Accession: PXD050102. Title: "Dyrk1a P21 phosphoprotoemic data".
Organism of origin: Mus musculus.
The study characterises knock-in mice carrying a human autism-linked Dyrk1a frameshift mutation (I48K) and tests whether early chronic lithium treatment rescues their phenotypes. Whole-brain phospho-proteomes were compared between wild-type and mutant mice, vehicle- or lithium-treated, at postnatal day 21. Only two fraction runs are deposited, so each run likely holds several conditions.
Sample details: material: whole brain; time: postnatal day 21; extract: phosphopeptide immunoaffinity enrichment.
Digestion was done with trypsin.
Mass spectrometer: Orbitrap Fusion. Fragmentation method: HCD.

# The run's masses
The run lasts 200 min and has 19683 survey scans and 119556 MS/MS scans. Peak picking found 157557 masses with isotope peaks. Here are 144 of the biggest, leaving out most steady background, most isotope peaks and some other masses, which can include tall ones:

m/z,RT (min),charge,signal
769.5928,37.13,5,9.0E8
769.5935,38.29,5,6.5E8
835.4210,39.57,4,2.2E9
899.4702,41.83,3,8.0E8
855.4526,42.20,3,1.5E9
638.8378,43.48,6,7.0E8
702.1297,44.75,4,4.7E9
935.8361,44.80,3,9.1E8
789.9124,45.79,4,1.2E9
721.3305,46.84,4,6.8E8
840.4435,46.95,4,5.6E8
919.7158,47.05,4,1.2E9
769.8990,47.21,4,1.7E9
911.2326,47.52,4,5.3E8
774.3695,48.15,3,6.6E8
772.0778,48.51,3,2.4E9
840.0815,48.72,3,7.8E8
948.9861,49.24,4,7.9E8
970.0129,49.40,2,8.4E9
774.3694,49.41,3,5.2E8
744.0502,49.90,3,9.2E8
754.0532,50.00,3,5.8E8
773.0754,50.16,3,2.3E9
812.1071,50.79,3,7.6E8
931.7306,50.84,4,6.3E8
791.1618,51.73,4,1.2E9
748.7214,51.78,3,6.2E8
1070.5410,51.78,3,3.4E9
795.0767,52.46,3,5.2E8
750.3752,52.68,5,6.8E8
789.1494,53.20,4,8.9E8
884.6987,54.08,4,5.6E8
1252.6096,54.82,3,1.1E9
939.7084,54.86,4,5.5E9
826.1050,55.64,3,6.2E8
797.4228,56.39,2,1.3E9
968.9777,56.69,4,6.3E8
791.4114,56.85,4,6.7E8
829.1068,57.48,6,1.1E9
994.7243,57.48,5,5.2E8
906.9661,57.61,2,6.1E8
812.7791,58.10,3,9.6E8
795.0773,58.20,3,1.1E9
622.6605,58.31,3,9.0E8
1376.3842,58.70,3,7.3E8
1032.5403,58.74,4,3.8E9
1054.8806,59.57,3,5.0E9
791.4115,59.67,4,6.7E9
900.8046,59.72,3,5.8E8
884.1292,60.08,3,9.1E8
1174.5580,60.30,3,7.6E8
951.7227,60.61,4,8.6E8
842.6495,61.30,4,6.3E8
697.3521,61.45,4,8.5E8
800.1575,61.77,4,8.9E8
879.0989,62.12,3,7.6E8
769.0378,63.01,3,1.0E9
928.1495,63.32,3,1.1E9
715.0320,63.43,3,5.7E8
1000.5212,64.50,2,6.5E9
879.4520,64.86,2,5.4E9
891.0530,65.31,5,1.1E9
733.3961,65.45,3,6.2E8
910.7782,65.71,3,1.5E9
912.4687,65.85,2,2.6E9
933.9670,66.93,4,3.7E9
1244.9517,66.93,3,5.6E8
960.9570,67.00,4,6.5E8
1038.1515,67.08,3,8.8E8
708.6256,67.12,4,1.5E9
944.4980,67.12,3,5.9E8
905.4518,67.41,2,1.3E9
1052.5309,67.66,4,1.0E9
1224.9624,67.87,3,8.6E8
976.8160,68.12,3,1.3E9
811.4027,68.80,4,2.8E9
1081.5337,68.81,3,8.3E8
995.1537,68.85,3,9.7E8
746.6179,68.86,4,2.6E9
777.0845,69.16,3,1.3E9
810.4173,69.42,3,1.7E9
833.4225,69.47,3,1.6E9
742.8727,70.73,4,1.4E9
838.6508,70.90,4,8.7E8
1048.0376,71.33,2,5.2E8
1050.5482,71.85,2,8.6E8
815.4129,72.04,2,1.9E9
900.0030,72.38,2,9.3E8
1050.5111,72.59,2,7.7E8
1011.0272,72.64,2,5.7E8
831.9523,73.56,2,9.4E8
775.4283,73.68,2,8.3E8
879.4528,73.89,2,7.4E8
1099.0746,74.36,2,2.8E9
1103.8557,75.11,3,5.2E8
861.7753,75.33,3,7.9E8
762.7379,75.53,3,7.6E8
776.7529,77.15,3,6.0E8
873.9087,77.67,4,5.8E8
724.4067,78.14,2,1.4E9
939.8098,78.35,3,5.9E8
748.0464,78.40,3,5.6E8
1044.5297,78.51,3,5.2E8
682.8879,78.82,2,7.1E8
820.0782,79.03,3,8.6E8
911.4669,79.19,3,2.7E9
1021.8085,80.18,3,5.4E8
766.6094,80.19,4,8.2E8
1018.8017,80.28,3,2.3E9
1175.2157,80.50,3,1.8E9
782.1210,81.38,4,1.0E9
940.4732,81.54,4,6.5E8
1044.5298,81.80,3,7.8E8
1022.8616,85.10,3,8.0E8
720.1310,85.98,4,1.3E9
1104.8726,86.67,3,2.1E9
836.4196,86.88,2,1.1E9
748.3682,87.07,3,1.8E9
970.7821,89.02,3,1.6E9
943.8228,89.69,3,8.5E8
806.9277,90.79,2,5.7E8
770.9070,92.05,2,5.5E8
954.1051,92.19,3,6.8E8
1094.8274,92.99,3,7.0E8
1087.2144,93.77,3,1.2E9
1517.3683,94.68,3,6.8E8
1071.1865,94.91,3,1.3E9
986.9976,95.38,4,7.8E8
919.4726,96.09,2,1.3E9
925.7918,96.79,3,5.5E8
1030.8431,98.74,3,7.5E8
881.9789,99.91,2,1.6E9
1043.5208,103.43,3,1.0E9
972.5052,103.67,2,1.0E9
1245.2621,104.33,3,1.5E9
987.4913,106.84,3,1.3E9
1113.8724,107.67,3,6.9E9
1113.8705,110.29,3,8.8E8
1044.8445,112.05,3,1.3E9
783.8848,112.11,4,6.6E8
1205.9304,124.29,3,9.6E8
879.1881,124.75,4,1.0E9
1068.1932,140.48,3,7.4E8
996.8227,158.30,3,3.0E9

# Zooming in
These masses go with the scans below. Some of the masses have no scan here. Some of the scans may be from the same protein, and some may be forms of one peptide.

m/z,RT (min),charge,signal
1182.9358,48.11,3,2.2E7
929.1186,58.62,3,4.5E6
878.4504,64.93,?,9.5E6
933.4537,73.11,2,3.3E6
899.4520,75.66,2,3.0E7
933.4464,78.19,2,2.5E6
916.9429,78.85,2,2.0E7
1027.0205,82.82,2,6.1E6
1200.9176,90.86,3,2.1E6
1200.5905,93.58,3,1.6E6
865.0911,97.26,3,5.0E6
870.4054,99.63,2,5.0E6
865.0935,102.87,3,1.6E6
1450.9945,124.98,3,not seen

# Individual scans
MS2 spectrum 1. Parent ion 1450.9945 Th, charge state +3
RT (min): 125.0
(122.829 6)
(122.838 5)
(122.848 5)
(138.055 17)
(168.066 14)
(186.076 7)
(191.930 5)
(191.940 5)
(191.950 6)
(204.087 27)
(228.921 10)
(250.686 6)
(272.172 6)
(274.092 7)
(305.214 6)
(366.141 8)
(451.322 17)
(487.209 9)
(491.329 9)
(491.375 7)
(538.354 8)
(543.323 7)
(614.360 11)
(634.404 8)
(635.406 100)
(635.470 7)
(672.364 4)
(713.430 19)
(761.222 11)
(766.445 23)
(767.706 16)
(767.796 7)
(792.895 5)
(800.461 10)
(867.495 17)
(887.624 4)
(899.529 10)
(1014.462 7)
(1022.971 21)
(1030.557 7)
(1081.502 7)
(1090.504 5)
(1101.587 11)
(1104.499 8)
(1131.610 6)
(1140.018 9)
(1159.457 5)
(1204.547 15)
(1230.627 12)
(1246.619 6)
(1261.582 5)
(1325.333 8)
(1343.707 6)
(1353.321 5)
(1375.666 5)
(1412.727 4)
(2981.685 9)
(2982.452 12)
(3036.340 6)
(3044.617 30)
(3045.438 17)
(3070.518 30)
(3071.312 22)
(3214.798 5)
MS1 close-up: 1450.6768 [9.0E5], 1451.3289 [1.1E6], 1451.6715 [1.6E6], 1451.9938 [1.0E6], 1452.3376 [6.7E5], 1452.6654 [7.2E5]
Candidates, best first:
#1 [TMTpro]-THAVSVSDEIS[Phospho]GDETDDYAEIIDEEDTYTMPSK[TMTpro] (probable)
Protein: Isoform 7 of Focal adhesion kinase 1 (Ptk2, P34152-7)
Identified fragments: 305.214 = whole tag | 451.322 = y1 | 538.354 = y2 | 543.323 = b2 | 614.360 = b3 | 635.406 = y3 | 672.364 = b10++ | 713.430 = b4 | 766.445 = y4 | 792.895 = b13-H3PO4++ | 800.461 = b5 | 867.495 = y5 | 899.529 = b6 | 1022.971 = b17-H3PO4++ | 1030.557 = y6 | 1101.587 = b8 | 1104.499 = b18-H3PO4++ | 1131.610 = y7 | 1140.018 = b19-H3PO4++ | 1204.547 = b20-H3PO4++ | 1230.627 = b9 | 1246.619 = y8 | 1261.582 = y19-H2O++ | 1343.707 = b10 | 1375.666 = y9 | 1412.727 = b11-H3PO4

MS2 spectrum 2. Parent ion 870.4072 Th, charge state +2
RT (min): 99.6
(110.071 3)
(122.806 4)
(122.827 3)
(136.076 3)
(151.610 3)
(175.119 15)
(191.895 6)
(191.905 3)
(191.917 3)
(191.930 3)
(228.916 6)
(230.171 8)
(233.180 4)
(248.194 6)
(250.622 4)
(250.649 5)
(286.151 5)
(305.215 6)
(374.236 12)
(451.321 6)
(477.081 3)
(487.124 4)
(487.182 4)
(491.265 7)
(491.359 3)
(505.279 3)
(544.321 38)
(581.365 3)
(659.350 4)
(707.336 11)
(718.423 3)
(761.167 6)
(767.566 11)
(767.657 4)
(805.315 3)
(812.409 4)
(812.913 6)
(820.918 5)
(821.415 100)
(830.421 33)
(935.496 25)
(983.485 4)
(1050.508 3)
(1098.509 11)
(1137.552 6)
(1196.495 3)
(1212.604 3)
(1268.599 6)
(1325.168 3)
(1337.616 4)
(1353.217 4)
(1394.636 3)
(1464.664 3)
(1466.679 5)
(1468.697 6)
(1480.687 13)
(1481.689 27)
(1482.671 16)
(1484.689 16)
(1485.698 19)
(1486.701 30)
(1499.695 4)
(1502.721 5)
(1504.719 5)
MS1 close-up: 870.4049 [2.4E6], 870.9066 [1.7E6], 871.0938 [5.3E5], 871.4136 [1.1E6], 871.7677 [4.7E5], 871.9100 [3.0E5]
Candidates, best first:
#1 [TMTpro]-S[Phospho]MSDLYDLQQR (confident)
Protein: Solute carrier family 45 member 4 (Slc45a4, Q0P5V9)
Identified fragments: 136.076 = immonium Y | 175.119 = y1 | 286.151 = y2-NH3 | 305.215 = whole tag | 505.279 = b2-H3PO4 | 544.321 = y4 | 659.350 = y5 | 707.336 = b4-H3PO4 | 805.315 = b4 | 821.415 = precursor-H3PO4++ | 935.496 = y7 | 983.485 = b6-H3PO4 | 1050.508 = y8 | 1098.509 = b7-H3PO4 | 1137.552 = y9 | 1196.495 = b7 | 1268.599 = y10

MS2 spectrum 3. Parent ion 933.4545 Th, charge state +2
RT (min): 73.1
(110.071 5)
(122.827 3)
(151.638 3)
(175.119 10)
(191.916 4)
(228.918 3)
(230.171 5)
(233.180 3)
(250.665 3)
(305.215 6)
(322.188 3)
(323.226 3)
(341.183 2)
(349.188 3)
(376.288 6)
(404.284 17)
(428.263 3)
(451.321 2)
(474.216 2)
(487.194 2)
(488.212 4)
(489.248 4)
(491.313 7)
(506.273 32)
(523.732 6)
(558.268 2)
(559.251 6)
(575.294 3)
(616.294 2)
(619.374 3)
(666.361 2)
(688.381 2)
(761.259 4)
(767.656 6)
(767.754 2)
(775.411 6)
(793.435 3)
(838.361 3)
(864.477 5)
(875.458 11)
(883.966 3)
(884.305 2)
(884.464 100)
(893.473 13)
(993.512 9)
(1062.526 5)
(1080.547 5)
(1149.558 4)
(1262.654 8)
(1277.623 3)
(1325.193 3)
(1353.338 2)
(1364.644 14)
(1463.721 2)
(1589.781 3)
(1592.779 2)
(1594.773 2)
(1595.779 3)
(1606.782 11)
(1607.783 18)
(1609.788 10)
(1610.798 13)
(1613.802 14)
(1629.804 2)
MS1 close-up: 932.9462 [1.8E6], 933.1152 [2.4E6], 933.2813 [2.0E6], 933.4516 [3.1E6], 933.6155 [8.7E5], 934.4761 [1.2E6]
Candidates, best first:
#1 [TMTpro]-VSQSSAESLS[Phospho]PSFR (confident)
Protein: Inactive tyrosine-protein kinase PRAG1 (Prag1, Q571I4)
Identified fragments: 175.119 = y1 | 305.215 = whole tag | 322.188 = y2 | 376.288 = a1 | 404.284 = b1 | 489.248 = y4-NH3 | 491.313 = b2 | 506.273 = y4 | 575.294 = y5-H3PO4 | 619.374 = b3 | 688.381 = y6-H3PO4 | 775.411 = y7-H3PO4 | 793.435 = b5 | 864.477 = b6 | 884.464 = precursor-H3PO4++ | 993.512 = b7 | 1062.526 = b8-H2O | 1080.547 = b8 | 1149.558 = y11-H3PO4 | 1262.654 = b10-H3PO4 | 1277.623 = y12-H3PO4 | 1364.644 = y13-H3PO4

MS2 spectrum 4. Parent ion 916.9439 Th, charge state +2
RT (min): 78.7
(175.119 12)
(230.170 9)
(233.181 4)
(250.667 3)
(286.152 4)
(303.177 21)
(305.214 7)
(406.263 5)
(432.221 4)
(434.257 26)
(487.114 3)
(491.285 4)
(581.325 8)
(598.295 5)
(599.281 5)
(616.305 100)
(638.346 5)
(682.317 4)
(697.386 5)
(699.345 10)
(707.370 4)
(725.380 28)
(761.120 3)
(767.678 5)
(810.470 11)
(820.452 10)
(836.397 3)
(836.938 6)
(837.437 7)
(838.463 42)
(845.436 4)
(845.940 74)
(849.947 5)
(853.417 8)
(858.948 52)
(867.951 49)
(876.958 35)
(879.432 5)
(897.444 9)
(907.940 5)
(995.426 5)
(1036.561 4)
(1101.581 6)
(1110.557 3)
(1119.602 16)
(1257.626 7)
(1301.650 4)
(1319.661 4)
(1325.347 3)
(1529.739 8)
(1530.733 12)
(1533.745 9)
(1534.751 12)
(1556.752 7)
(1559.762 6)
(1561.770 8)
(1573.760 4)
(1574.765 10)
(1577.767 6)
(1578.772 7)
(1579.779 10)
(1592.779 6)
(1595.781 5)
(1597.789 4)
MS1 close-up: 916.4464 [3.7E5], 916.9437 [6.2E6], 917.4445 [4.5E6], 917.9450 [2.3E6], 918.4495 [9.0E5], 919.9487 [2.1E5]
Candidates, best first:
#1 [TMTpro]-EFGSLPTT[Phospho]PSEQR (confident)
Protein: Syntaxin-7 (Stx7, O70439)
Identified fragments: 175.119 = y1 | 286.152 = y2-NH3 | 303.177 = y2 | 305.214 = whole tag | 406.263 = a1 | 432.221 = y3 | 434.257 = b1 | 581.325 = b2 | 598.295 = y5-H2O | 599.281 = y5-NH3 | 616.305 = y5 | 638.346 = b3 | 697.386 = a4 | 699.345 = y6-H3PO4 | 707.370 = b4-H2O | 725.380 = b4 | 810.470 = a5 | 820.452 = b5-H2O | 838.463 = b5 | 867.951 = precursor-H3PO4++ | 897.444 = y8-H3PO4 | 907.940 = precursor-H2O++ | 995.426 = y8 | 1036.561 = b7 | 1119.602 = b8-H3PO4 | 1301.650 = y12-H3PO4

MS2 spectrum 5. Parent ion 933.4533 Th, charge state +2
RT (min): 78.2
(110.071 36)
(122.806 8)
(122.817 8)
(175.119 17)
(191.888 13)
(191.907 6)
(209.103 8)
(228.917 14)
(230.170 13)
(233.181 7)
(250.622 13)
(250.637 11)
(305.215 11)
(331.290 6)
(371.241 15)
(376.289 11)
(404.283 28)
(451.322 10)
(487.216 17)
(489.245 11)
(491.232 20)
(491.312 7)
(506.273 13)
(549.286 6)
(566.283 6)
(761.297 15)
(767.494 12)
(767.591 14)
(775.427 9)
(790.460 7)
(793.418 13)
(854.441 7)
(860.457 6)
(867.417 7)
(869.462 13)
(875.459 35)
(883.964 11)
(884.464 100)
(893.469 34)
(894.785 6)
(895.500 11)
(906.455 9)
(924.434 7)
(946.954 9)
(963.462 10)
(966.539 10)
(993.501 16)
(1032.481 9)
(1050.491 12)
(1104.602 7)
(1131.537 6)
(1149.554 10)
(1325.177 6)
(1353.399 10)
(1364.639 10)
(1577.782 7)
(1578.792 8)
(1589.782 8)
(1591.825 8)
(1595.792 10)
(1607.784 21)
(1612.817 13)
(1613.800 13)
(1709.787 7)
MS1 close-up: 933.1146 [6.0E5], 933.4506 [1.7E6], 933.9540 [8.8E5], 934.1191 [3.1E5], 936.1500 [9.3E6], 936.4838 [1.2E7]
Same precursor as scan 3, but 5 min later. A modification may sit on another residue here, which would move the fragments between the two sites. The peaks in common include that scan's b1, b2, y1 and y4.
Candidates, best first:
#1 [TMTpro]-VSQSS[Phospho]AESLSPSFR (likely)
#2 [TMTpro]-VSQS[Phospho]SAESLSPSFR (unlikely)
Protein: Inactive tyrosine-protein kinase PRAG1 (Prag1, Q571I4)
Identified fragments, taking the likeliest candidate: 175.119 = y1 | 305.215 = whole tag | 376.289 = a1 | 404.283 = b1 | 489.245 = y4-NH3 | 491.312 = b2 | 506.273 = y4 | 775.427 = b5-H3PO4 | 793.418 = y7 | 884.464 = precursor-H3PO4++ | 993.501 = y9 | 1149.554 = y11-H3PO4 | 1364.639 = y13-H3PO4

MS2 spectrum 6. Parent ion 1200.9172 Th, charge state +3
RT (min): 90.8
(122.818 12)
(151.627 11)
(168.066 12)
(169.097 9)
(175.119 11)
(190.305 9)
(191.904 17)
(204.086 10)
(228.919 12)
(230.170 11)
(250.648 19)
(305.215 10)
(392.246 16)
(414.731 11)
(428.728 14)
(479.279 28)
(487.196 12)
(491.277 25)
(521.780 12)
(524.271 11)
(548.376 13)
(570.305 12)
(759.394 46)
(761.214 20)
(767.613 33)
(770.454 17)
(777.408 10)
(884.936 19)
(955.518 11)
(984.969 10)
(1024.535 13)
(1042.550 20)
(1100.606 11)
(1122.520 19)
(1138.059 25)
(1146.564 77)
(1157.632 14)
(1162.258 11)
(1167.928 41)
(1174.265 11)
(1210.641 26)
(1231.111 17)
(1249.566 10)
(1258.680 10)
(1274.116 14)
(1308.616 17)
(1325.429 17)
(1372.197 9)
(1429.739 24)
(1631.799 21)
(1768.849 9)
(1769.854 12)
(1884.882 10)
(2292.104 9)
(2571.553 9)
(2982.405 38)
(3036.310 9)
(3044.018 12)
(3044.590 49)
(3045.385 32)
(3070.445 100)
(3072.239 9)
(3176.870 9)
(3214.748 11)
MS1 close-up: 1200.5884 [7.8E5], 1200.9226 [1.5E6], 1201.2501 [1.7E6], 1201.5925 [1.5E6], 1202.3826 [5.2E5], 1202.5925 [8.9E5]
Candidates, best first:
#1 [TMTpro]-SSPGGS[Phospho]PVSPAPPLTDHSDGNTGGSSVGPQLLSR with an M+1 precursor (probable)
Protein: Inactive tyrosine-protein kinase PRAG1 (Prag1, Q571I4)
Identified fragments: 169.097 = internal PA | 175.119 = y1 | 305.215 = whole tag | 392.246 = b1 | 479.279 = b2 | 524.271 = internal PPLTD | 570.305 = y12-H2O++ | 759.394 = b6-H3PO4 | 770.454 = y7 | 884.936 = y18++ | 955.518 = b8-H3PO4 | 984.969 = b17++ | 1042.550 = b9-H3PO4 | 1100.606 = y11 | 1122.520 = b9-H2O | 1138.059 = y23-NH3++ | 1146.564 = y23++ | 1157.632 = y12 | 1167.928 = precursor-H3PO4+++ | 1210.641 = b11-H3PO4 | 1258.680 = y13 | 1274.116 = y26++ | 1308.616 = b11 | 1372.197 = y28++ | 1429.739 = y15 | 1631.799 = y17 | 1768.849 = y18 | 1769.854 = y18 M+1 | 2292.104 = y23

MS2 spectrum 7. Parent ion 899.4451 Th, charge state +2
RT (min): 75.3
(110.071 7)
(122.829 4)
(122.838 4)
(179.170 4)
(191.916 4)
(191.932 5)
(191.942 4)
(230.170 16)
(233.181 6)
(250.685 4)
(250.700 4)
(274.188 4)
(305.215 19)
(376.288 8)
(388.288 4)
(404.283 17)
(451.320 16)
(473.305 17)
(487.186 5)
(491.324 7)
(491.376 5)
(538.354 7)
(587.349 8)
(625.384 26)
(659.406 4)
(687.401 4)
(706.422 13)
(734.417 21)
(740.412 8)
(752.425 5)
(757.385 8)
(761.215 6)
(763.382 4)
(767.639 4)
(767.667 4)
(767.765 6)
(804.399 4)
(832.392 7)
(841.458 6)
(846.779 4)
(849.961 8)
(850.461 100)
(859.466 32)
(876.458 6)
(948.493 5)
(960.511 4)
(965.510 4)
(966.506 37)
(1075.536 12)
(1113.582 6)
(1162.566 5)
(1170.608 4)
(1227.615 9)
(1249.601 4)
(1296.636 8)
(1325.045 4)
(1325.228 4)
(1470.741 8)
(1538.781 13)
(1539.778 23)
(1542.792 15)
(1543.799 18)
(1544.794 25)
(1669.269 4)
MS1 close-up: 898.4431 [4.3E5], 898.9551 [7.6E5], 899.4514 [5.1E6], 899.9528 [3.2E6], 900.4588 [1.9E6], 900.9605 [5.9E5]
Candidates, best first:
#1 [TMTpro]-VS[Phospho]GGFPEDSSK[TMTpro] (confident)
Protein: Syntaxin-7 (Stx7, O70439)
Identified fragments: 305.215 = whole tag | 376.288 = a1 | 404.283 = b1 | 451.320 = y1 | 473.305 = b2-H3PO4 | 538.354 = y2 | 587.349 = b4-H3PO4 | 625.384 = y3 | 734.417 = b5-H3PO4 | 740.412 = y4 | 804.399 = a5 | 832.392 = b5 | 850.461 = precursor-H3PO4++ | 948.493 = y6-H2O | 960.511 = b7-H3PO4 | 966.506 = y6 | 1075.536 = b8-H3PO4 | 1113.582 = y7 | 1162.566 = b9-H3PO4 | 1227.615 = y9 | 1249.601 = b10-H3PO4 | 1296.636 = y10-H3PO4

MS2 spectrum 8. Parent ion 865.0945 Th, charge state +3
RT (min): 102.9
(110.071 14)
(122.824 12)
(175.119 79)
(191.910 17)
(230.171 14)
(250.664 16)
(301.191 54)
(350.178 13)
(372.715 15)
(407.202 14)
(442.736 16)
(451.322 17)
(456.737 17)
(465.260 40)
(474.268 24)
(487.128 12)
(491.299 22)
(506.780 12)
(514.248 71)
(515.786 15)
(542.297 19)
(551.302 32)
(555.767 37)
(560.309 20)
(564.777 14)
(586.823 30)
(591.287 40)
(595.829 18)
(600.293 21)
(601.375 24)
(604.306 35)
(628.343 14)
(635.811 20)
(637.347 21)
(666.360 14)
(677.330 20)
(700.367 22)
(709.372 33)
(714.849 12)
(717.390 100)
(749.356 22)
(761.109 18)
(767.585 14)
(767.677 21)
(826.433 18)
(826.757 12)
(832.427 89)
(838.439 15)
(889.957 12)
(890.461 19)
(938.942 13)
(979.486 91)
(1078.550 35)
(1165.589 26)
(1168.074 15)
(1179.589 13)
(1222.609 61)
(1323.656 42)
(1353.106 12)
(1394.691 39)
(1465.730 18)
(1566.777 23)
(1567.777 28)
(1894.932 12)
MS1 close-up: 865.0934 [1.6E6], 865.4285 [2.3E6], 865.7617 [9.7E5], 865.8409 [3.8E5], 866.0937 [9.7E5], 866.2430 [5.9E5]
Candidates, best first:
#1 [TMTpro]-RGT[Phospho]GGVDTAATGSVFDISNLDR (confident)
Protein: Creatine kinase U-type, mitochondrial (Ckmt1, P30275)
Identified fragments: 175.119 = y1 | 301.191 = b3-H3PO4++ | 350.178 = b3++ | 407.202 = b5++ | 456.737 = b6++ | 465.260 = b7-H3PO4++ | 514.248 = b7++ | 515.786 = b8-H3PO4++ | 551.302 = b9-H3PO4++ | 555.767 = b8-H2O++ | 564.777 = b8++ | 586.823 = b10-H3PO4++ | 591.287 = b9-H2O++ | 600.293 = b9++ | 601.375 = b3-H3PO4 | 604.306 = y5 | 635.811 = b10++ | 637.347 = b11-H3PO4++ | 677.330 = b11-H2O++ | 700.367 = y6-NH3 | 709.372 = b13-H3PO4++ | 714.849 = b12++ | 717.390 = y6 | 749.356 = b13-H2O++ | 889.957 = b16-H3PO4++ | 890.461 = b16-H3PO4++ M+1 | 938.942 = b16++ | 979.486 = y8 | 1078.550 = y9 | 1165.589 = y10 | 1222.609 = y11 | 1323.656 = y12 | 1394.691 = y13 | 1465.730 = y14 | 1566.777 = y15 | 1567.777 = y15 M+1 | 1894.932 = y19

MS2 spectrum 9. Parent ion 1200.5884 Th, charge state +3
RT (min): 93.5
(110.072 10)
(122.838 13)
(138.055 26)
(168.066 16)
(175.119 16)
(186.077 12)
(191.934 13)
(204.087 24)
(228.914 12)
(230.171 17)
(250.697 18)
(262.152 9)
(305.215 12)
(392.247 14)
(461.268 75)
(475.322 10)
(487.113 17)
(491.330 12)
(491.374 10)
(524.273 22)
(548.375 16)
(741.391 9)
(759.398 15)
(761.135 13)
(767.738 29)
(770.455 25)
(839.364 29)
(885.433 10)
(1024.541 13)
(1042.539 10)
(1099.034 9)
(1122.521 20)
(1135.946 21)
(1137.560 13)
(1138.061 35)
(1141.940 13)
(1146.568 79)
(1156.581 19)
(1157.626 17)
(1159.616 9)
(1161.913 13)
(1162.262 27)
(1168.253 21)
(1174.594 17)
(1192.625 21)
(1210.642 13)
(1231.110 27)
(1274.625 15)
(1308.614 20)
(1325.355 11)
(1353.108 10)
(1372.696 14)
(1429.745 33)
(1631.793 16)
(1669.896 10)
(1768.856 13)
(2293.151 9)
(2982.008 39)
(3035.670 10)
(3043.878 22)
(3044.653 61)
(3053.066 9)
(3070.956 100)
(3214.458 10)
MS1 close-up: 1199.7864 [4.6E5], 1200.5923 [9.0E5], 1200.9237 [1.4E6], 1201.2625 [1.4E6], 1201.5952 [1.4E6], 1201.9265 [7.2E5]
Candidates, best first:
#1 [TMTpro]-SS[Phospho]PGGSPVSPAPPLTDHSDGNTGGSSVGPQLLSR (probable)
#2 [TMTpro]-SSPGGS[Phospho]PVSPAPPLTDHSDGNTGGSSVGPQLLSR (unlikely)
Protein: Inactive tyrosine-protein kinase PRAG1 (Prag1, Q571I4)
Identified fragments, taking the likeliest candidate: 110.072 = immonium H | 175.119 = y1 | 262.152 = y2 | 305.215 = whole tag | 392.247 = b1 | 461.268 = b2-H3PO4 | 524.273 = internal PPLTD | 759.398 = b6-H3PO4 | 770.455 = y7 | 839.364 = b6-H2O | 1042.539 = b9-H3PO4 | 1122.521 = b9-H2O | 1137.560 = y23-H2O++ | 1138.061 = y23-NH3++ | 1146.568 = y23++ | 1157.626 = y12 | 1210.642 = b11-H3PO4 | 1308.614 = b11 | 1372.696 = y14 | 1429.745 = y15 | 1631.793 = y17 | 1768.856 = y18

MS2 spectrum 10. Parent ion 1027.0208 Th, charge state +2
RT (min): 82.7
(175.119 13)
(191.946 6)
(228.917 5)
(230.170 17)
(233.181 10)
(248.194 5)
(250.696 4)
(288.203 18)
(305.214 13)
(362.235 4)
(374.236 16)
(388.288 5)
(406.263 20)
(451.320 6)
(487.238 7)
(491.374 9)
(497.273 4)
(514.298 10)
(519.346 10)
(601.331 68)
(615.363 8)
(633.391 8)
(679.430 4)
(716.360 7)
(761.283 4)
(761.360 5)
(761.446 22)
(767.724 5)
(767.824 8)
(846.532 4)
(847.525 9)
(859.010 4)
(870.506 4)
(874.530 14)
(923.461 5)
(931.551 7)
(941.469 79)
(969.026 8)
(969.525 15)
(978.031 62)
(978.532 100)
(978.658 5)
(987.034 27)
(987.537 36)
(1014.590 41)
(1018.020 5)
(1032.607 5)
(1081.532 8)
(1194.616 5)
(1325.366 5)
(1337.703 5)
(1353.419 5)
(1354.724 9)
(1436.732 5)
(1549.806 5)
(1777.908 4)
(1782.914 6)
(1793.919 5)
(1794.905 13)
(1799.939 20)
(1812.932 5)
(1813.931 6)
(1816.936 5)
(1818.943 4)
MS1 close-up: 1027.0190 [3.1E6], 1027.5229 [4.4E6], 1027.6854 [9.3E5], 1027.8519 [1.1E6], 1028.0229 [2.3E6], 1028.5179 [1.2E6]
Candidates, best first:
#1 [TMTpro]-TLNQLGT[Phospho]PQDSPELR (confident)
Protein: Syntaxin-7 (Stx7, O70439)
Identified fragments: 175.119 = y1 | 288.203 = y2 | 305.214 = whole tag | 406.263 = b1 | 497.273 = y4-NH3 | 514.298 = y4 | 519.346 = b2 | 601.331 = y5 | 633.391 = b3 | 716.360 = y6 | 761.446 = b4 | 846.532 = a5 | 874.530 = b5 | 923.461 = y8-H2O | 931.551 = b6 | 941.469 = y8 | 978.031 = precursor-H3PO4++ | 978.532 = precursor-H3PO4++ M+1 | 1014.590 = b7-H3PO4 | 1018.020 = precursor-H2O++ | 1081.532 = y10-H3PO4 | 1194.616 = y11-H3PO4 | 1354.724 = b10-H3PO4 | 1549.806 = y14-H3PO4

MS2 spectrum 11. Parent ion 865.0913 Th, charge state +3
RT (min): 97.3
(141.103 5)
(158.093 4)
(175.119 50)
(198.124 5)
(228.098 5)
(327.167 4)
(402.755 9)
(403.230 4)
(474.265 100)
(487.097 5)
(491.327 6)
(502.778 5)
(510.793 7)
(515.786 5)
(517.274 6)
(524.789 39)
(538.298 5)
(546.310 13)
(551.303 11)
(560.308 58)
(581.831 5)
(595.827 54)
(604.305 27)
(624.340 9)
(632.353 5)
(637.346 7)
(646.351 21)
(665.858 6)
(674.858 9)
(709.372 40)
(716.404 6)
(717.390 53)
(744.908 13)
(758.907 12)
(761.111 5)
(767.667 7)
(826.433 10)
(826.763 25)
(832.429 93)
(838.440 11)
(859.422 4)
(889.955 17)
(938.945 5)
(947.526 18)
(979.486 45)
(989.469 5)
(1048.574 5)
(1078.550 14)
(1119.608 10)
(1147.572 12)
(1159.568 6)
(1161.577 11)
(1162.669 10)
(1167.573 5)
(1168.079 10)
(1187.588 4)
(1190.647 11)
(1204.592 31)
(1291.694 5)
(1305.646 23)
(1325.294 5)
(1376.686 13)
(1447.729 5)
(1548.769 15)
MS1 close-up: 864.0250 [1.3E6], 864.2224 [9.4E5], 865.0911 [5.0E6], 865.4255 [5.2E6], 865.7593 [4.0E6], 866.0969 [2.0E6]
Same precursor as scan 8, but 6 min earlier. A modification may sit on another residue here, which would move the fragments between the two sites. Recurring here: scan 8's b16++, y1, y5, y6, y8 and y9.
Candidates, best first:
#1 [TMTpro]-RGTGGVDTAATGS[Phospho]VFDISNLDR (confident)
Protein: Creatine kinase U-type, mitochondrial (Ckmt1, P30275)
Identified fragments: 158.093 = y1-NH3 | 175.119 = y1 | 403.230 = y3 | 474.265 = b7++ | 515.786 = b8-H2O++ | 517.274 = y4 | 524.789 = b8++ | 551.303 = b9-H2O++ | 560.308 = b9++ | 595.827 = b10++ | 604.305 = y5 | 637.346 = b11-H2O++ | 646.351 = b11++ | 665.858 = b12-H2O++ | 674.858 = b12++ | 709.372 = b13-H3PO4++ | 716.404 = b5-NH3 | 717.390 = y6 | 758.907 = b14-H3PO4++ | 859.422 = precursor-NH3+++ | 889.955 = b16-H3PO4++ | 938.945 = b16++ | 947.526 = b7 | 979.486 = y8 | 1048.574 = b8 | 1078.550 = y9 | 1119.608 = b9 | 1147.572 = y10-H3PO4 | 1190.647 = b10 | 1204.592 = y11-H3PO4 | 1291.694 = b11 | 1305.646 = y12-H3PO4 | 1376.686 = y13-H3PO4 | 1447.729 = y14-H3PO4 | 1548.769 = y15-H3PO4

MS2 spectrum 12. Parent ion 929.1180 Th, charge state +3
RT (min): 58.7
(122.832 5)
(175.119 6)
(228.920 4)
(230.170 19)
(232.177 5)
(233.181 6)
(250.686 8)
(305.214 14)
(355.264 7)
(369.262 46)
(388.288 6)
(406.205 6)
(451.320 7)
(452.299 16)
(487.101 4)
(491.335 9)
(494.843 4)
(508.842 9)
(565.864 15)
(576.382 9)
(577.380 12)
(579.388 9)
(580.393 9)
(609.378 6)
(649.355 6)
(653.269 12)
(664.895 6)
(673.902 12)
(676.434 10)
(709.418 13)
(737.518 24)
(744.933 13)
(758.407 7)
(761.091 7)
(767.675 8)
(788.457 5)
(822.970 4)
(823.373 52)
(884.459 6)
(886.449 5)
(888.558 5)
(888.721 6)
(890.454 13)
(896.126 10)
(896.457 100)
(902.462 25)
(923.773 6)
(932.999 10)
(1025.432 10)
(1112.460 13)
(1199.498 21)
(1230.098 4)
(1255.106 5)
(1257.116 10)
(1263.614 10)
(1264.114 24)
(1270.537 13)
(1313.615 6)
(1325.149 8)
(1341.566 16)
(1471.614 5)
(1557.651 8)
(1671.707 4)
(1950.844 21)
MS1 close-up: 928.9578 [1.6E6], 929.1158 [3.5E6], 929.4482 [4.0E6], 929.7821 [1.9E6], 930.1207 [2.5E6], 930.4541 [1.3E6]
Candidates, best first:
#1 [TMTpro]-K[TMTpro]PS[Phospho]LNSEAASSSDGLSC[Carbamidomethyl]GSSR (confident)
Protein: Inactive tyrosine-protein kinase PRAG1 (Prag1, Q571I4)
Identified fragments: 175.119 = y1 | 305.214 = whole tag | 369.262 = b1++ | 406.205 = y4 | 452.299 = b3-H3PO4++ | 508.842 = b4-H3PO4++ | 565.864 = b5-H3PO4++ | 609.378 = b6-H3PO4++ | 653.269 = y6 | 673.902 = b7-H3PO4++ | 709.418 = b8-H3PO4++ | 737.518 = b1 | 744.933 = b9-H3PO4++ | 758.407 = b8++ | 788.457 = b10-H3PO4++ | 823.373 = y8 | 896.457 = precursor-H3PO4+++ | 932.999 = b13-H3PO4++ | 1025.432 = y10 | 1112.460 = y11 | 1199.498 = y12 | 1257.116 = b20-H3PO4++ | 1270.537 = y13 | 1341.566 = y14 | 1557.651 = y16 | 1950.844 = y20-H3PO4

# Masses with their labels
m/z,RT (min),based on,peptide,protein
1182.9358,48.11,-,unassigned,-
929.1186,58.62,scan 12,[TMTpro]-K[TMTpro]PS[Phospho]LNSEAASSSDGLSC[Carbamidomethyl]GSSR,Prag1
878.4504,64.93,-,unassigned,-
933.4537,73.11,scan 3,[TMTpro]-VSQSSAESLS[Phospho]PSFR,Prag1
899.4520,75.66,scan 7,[TMTpro]-VS[Phospho]GGFPEDSSK[TMTpro],Stx7
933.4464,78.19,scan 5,[TMTpro]-VSQSS[Phospho]AESLSPSFR (site uncertain),Prag1
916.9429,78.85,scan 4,[TMTpro]-EFGSLPTT[Phospho]PSEQR,Stx7
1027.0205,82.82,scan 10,[TMTpro]-TLNQLGT[Phospho]PQDSPELR,Stx7
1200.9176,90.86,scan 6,[TMTpro]-SSPGGS[Phospho]PVSPAPPLTDHSDGNTGGSSVGPQLLSR with an M+1 precursor,Prag1
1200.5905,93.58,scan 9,[TMTpro]-SS[Phospho]PGGSPVSPAPPLTDHSDGNTGGSSVGPQLLSR (site uncertain),Prag1
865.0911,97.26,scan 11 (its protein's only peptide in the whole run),[TMTpro]-RGTGGVDTAATGS[Phospho]VFDISNLDR,Ckmt1 (rests on one peptide)
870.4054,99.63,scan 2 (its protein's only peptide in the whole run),[TMTpro]-S[Phospho]MSDLYDLQQR,Slc45a4 (rests on one peptide)
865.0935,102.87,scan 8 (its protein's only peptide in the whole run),[TMTpro]-RGT[Phospho]GGVDTAATGSVFDISNLDR,Ckmt1 (rests on one peptide)
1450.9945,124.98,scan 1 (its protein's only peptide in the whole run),[TMTpro]-THAVSVSDEIS[Phospho]GDETDDYAEIIDEEDTYTMPSK[TMTpro],Ptk2 (rests on one peptide)

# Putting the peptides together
- Scans 3, 5, 6, 9 and 12: 3 peptides of Inactive tyrosine-protein kinase PRAG1 (Prag1, Q571I4). These scans cover residues 308-328, 531-564 and 711-724 of its 1373 residues.
- Scans 4, 7 and 10: 3 peptides of Syntaxin-7 (Stx7, O70439). These scans cover residues 35-49, 72-84 and 128-138 of its 261 residues.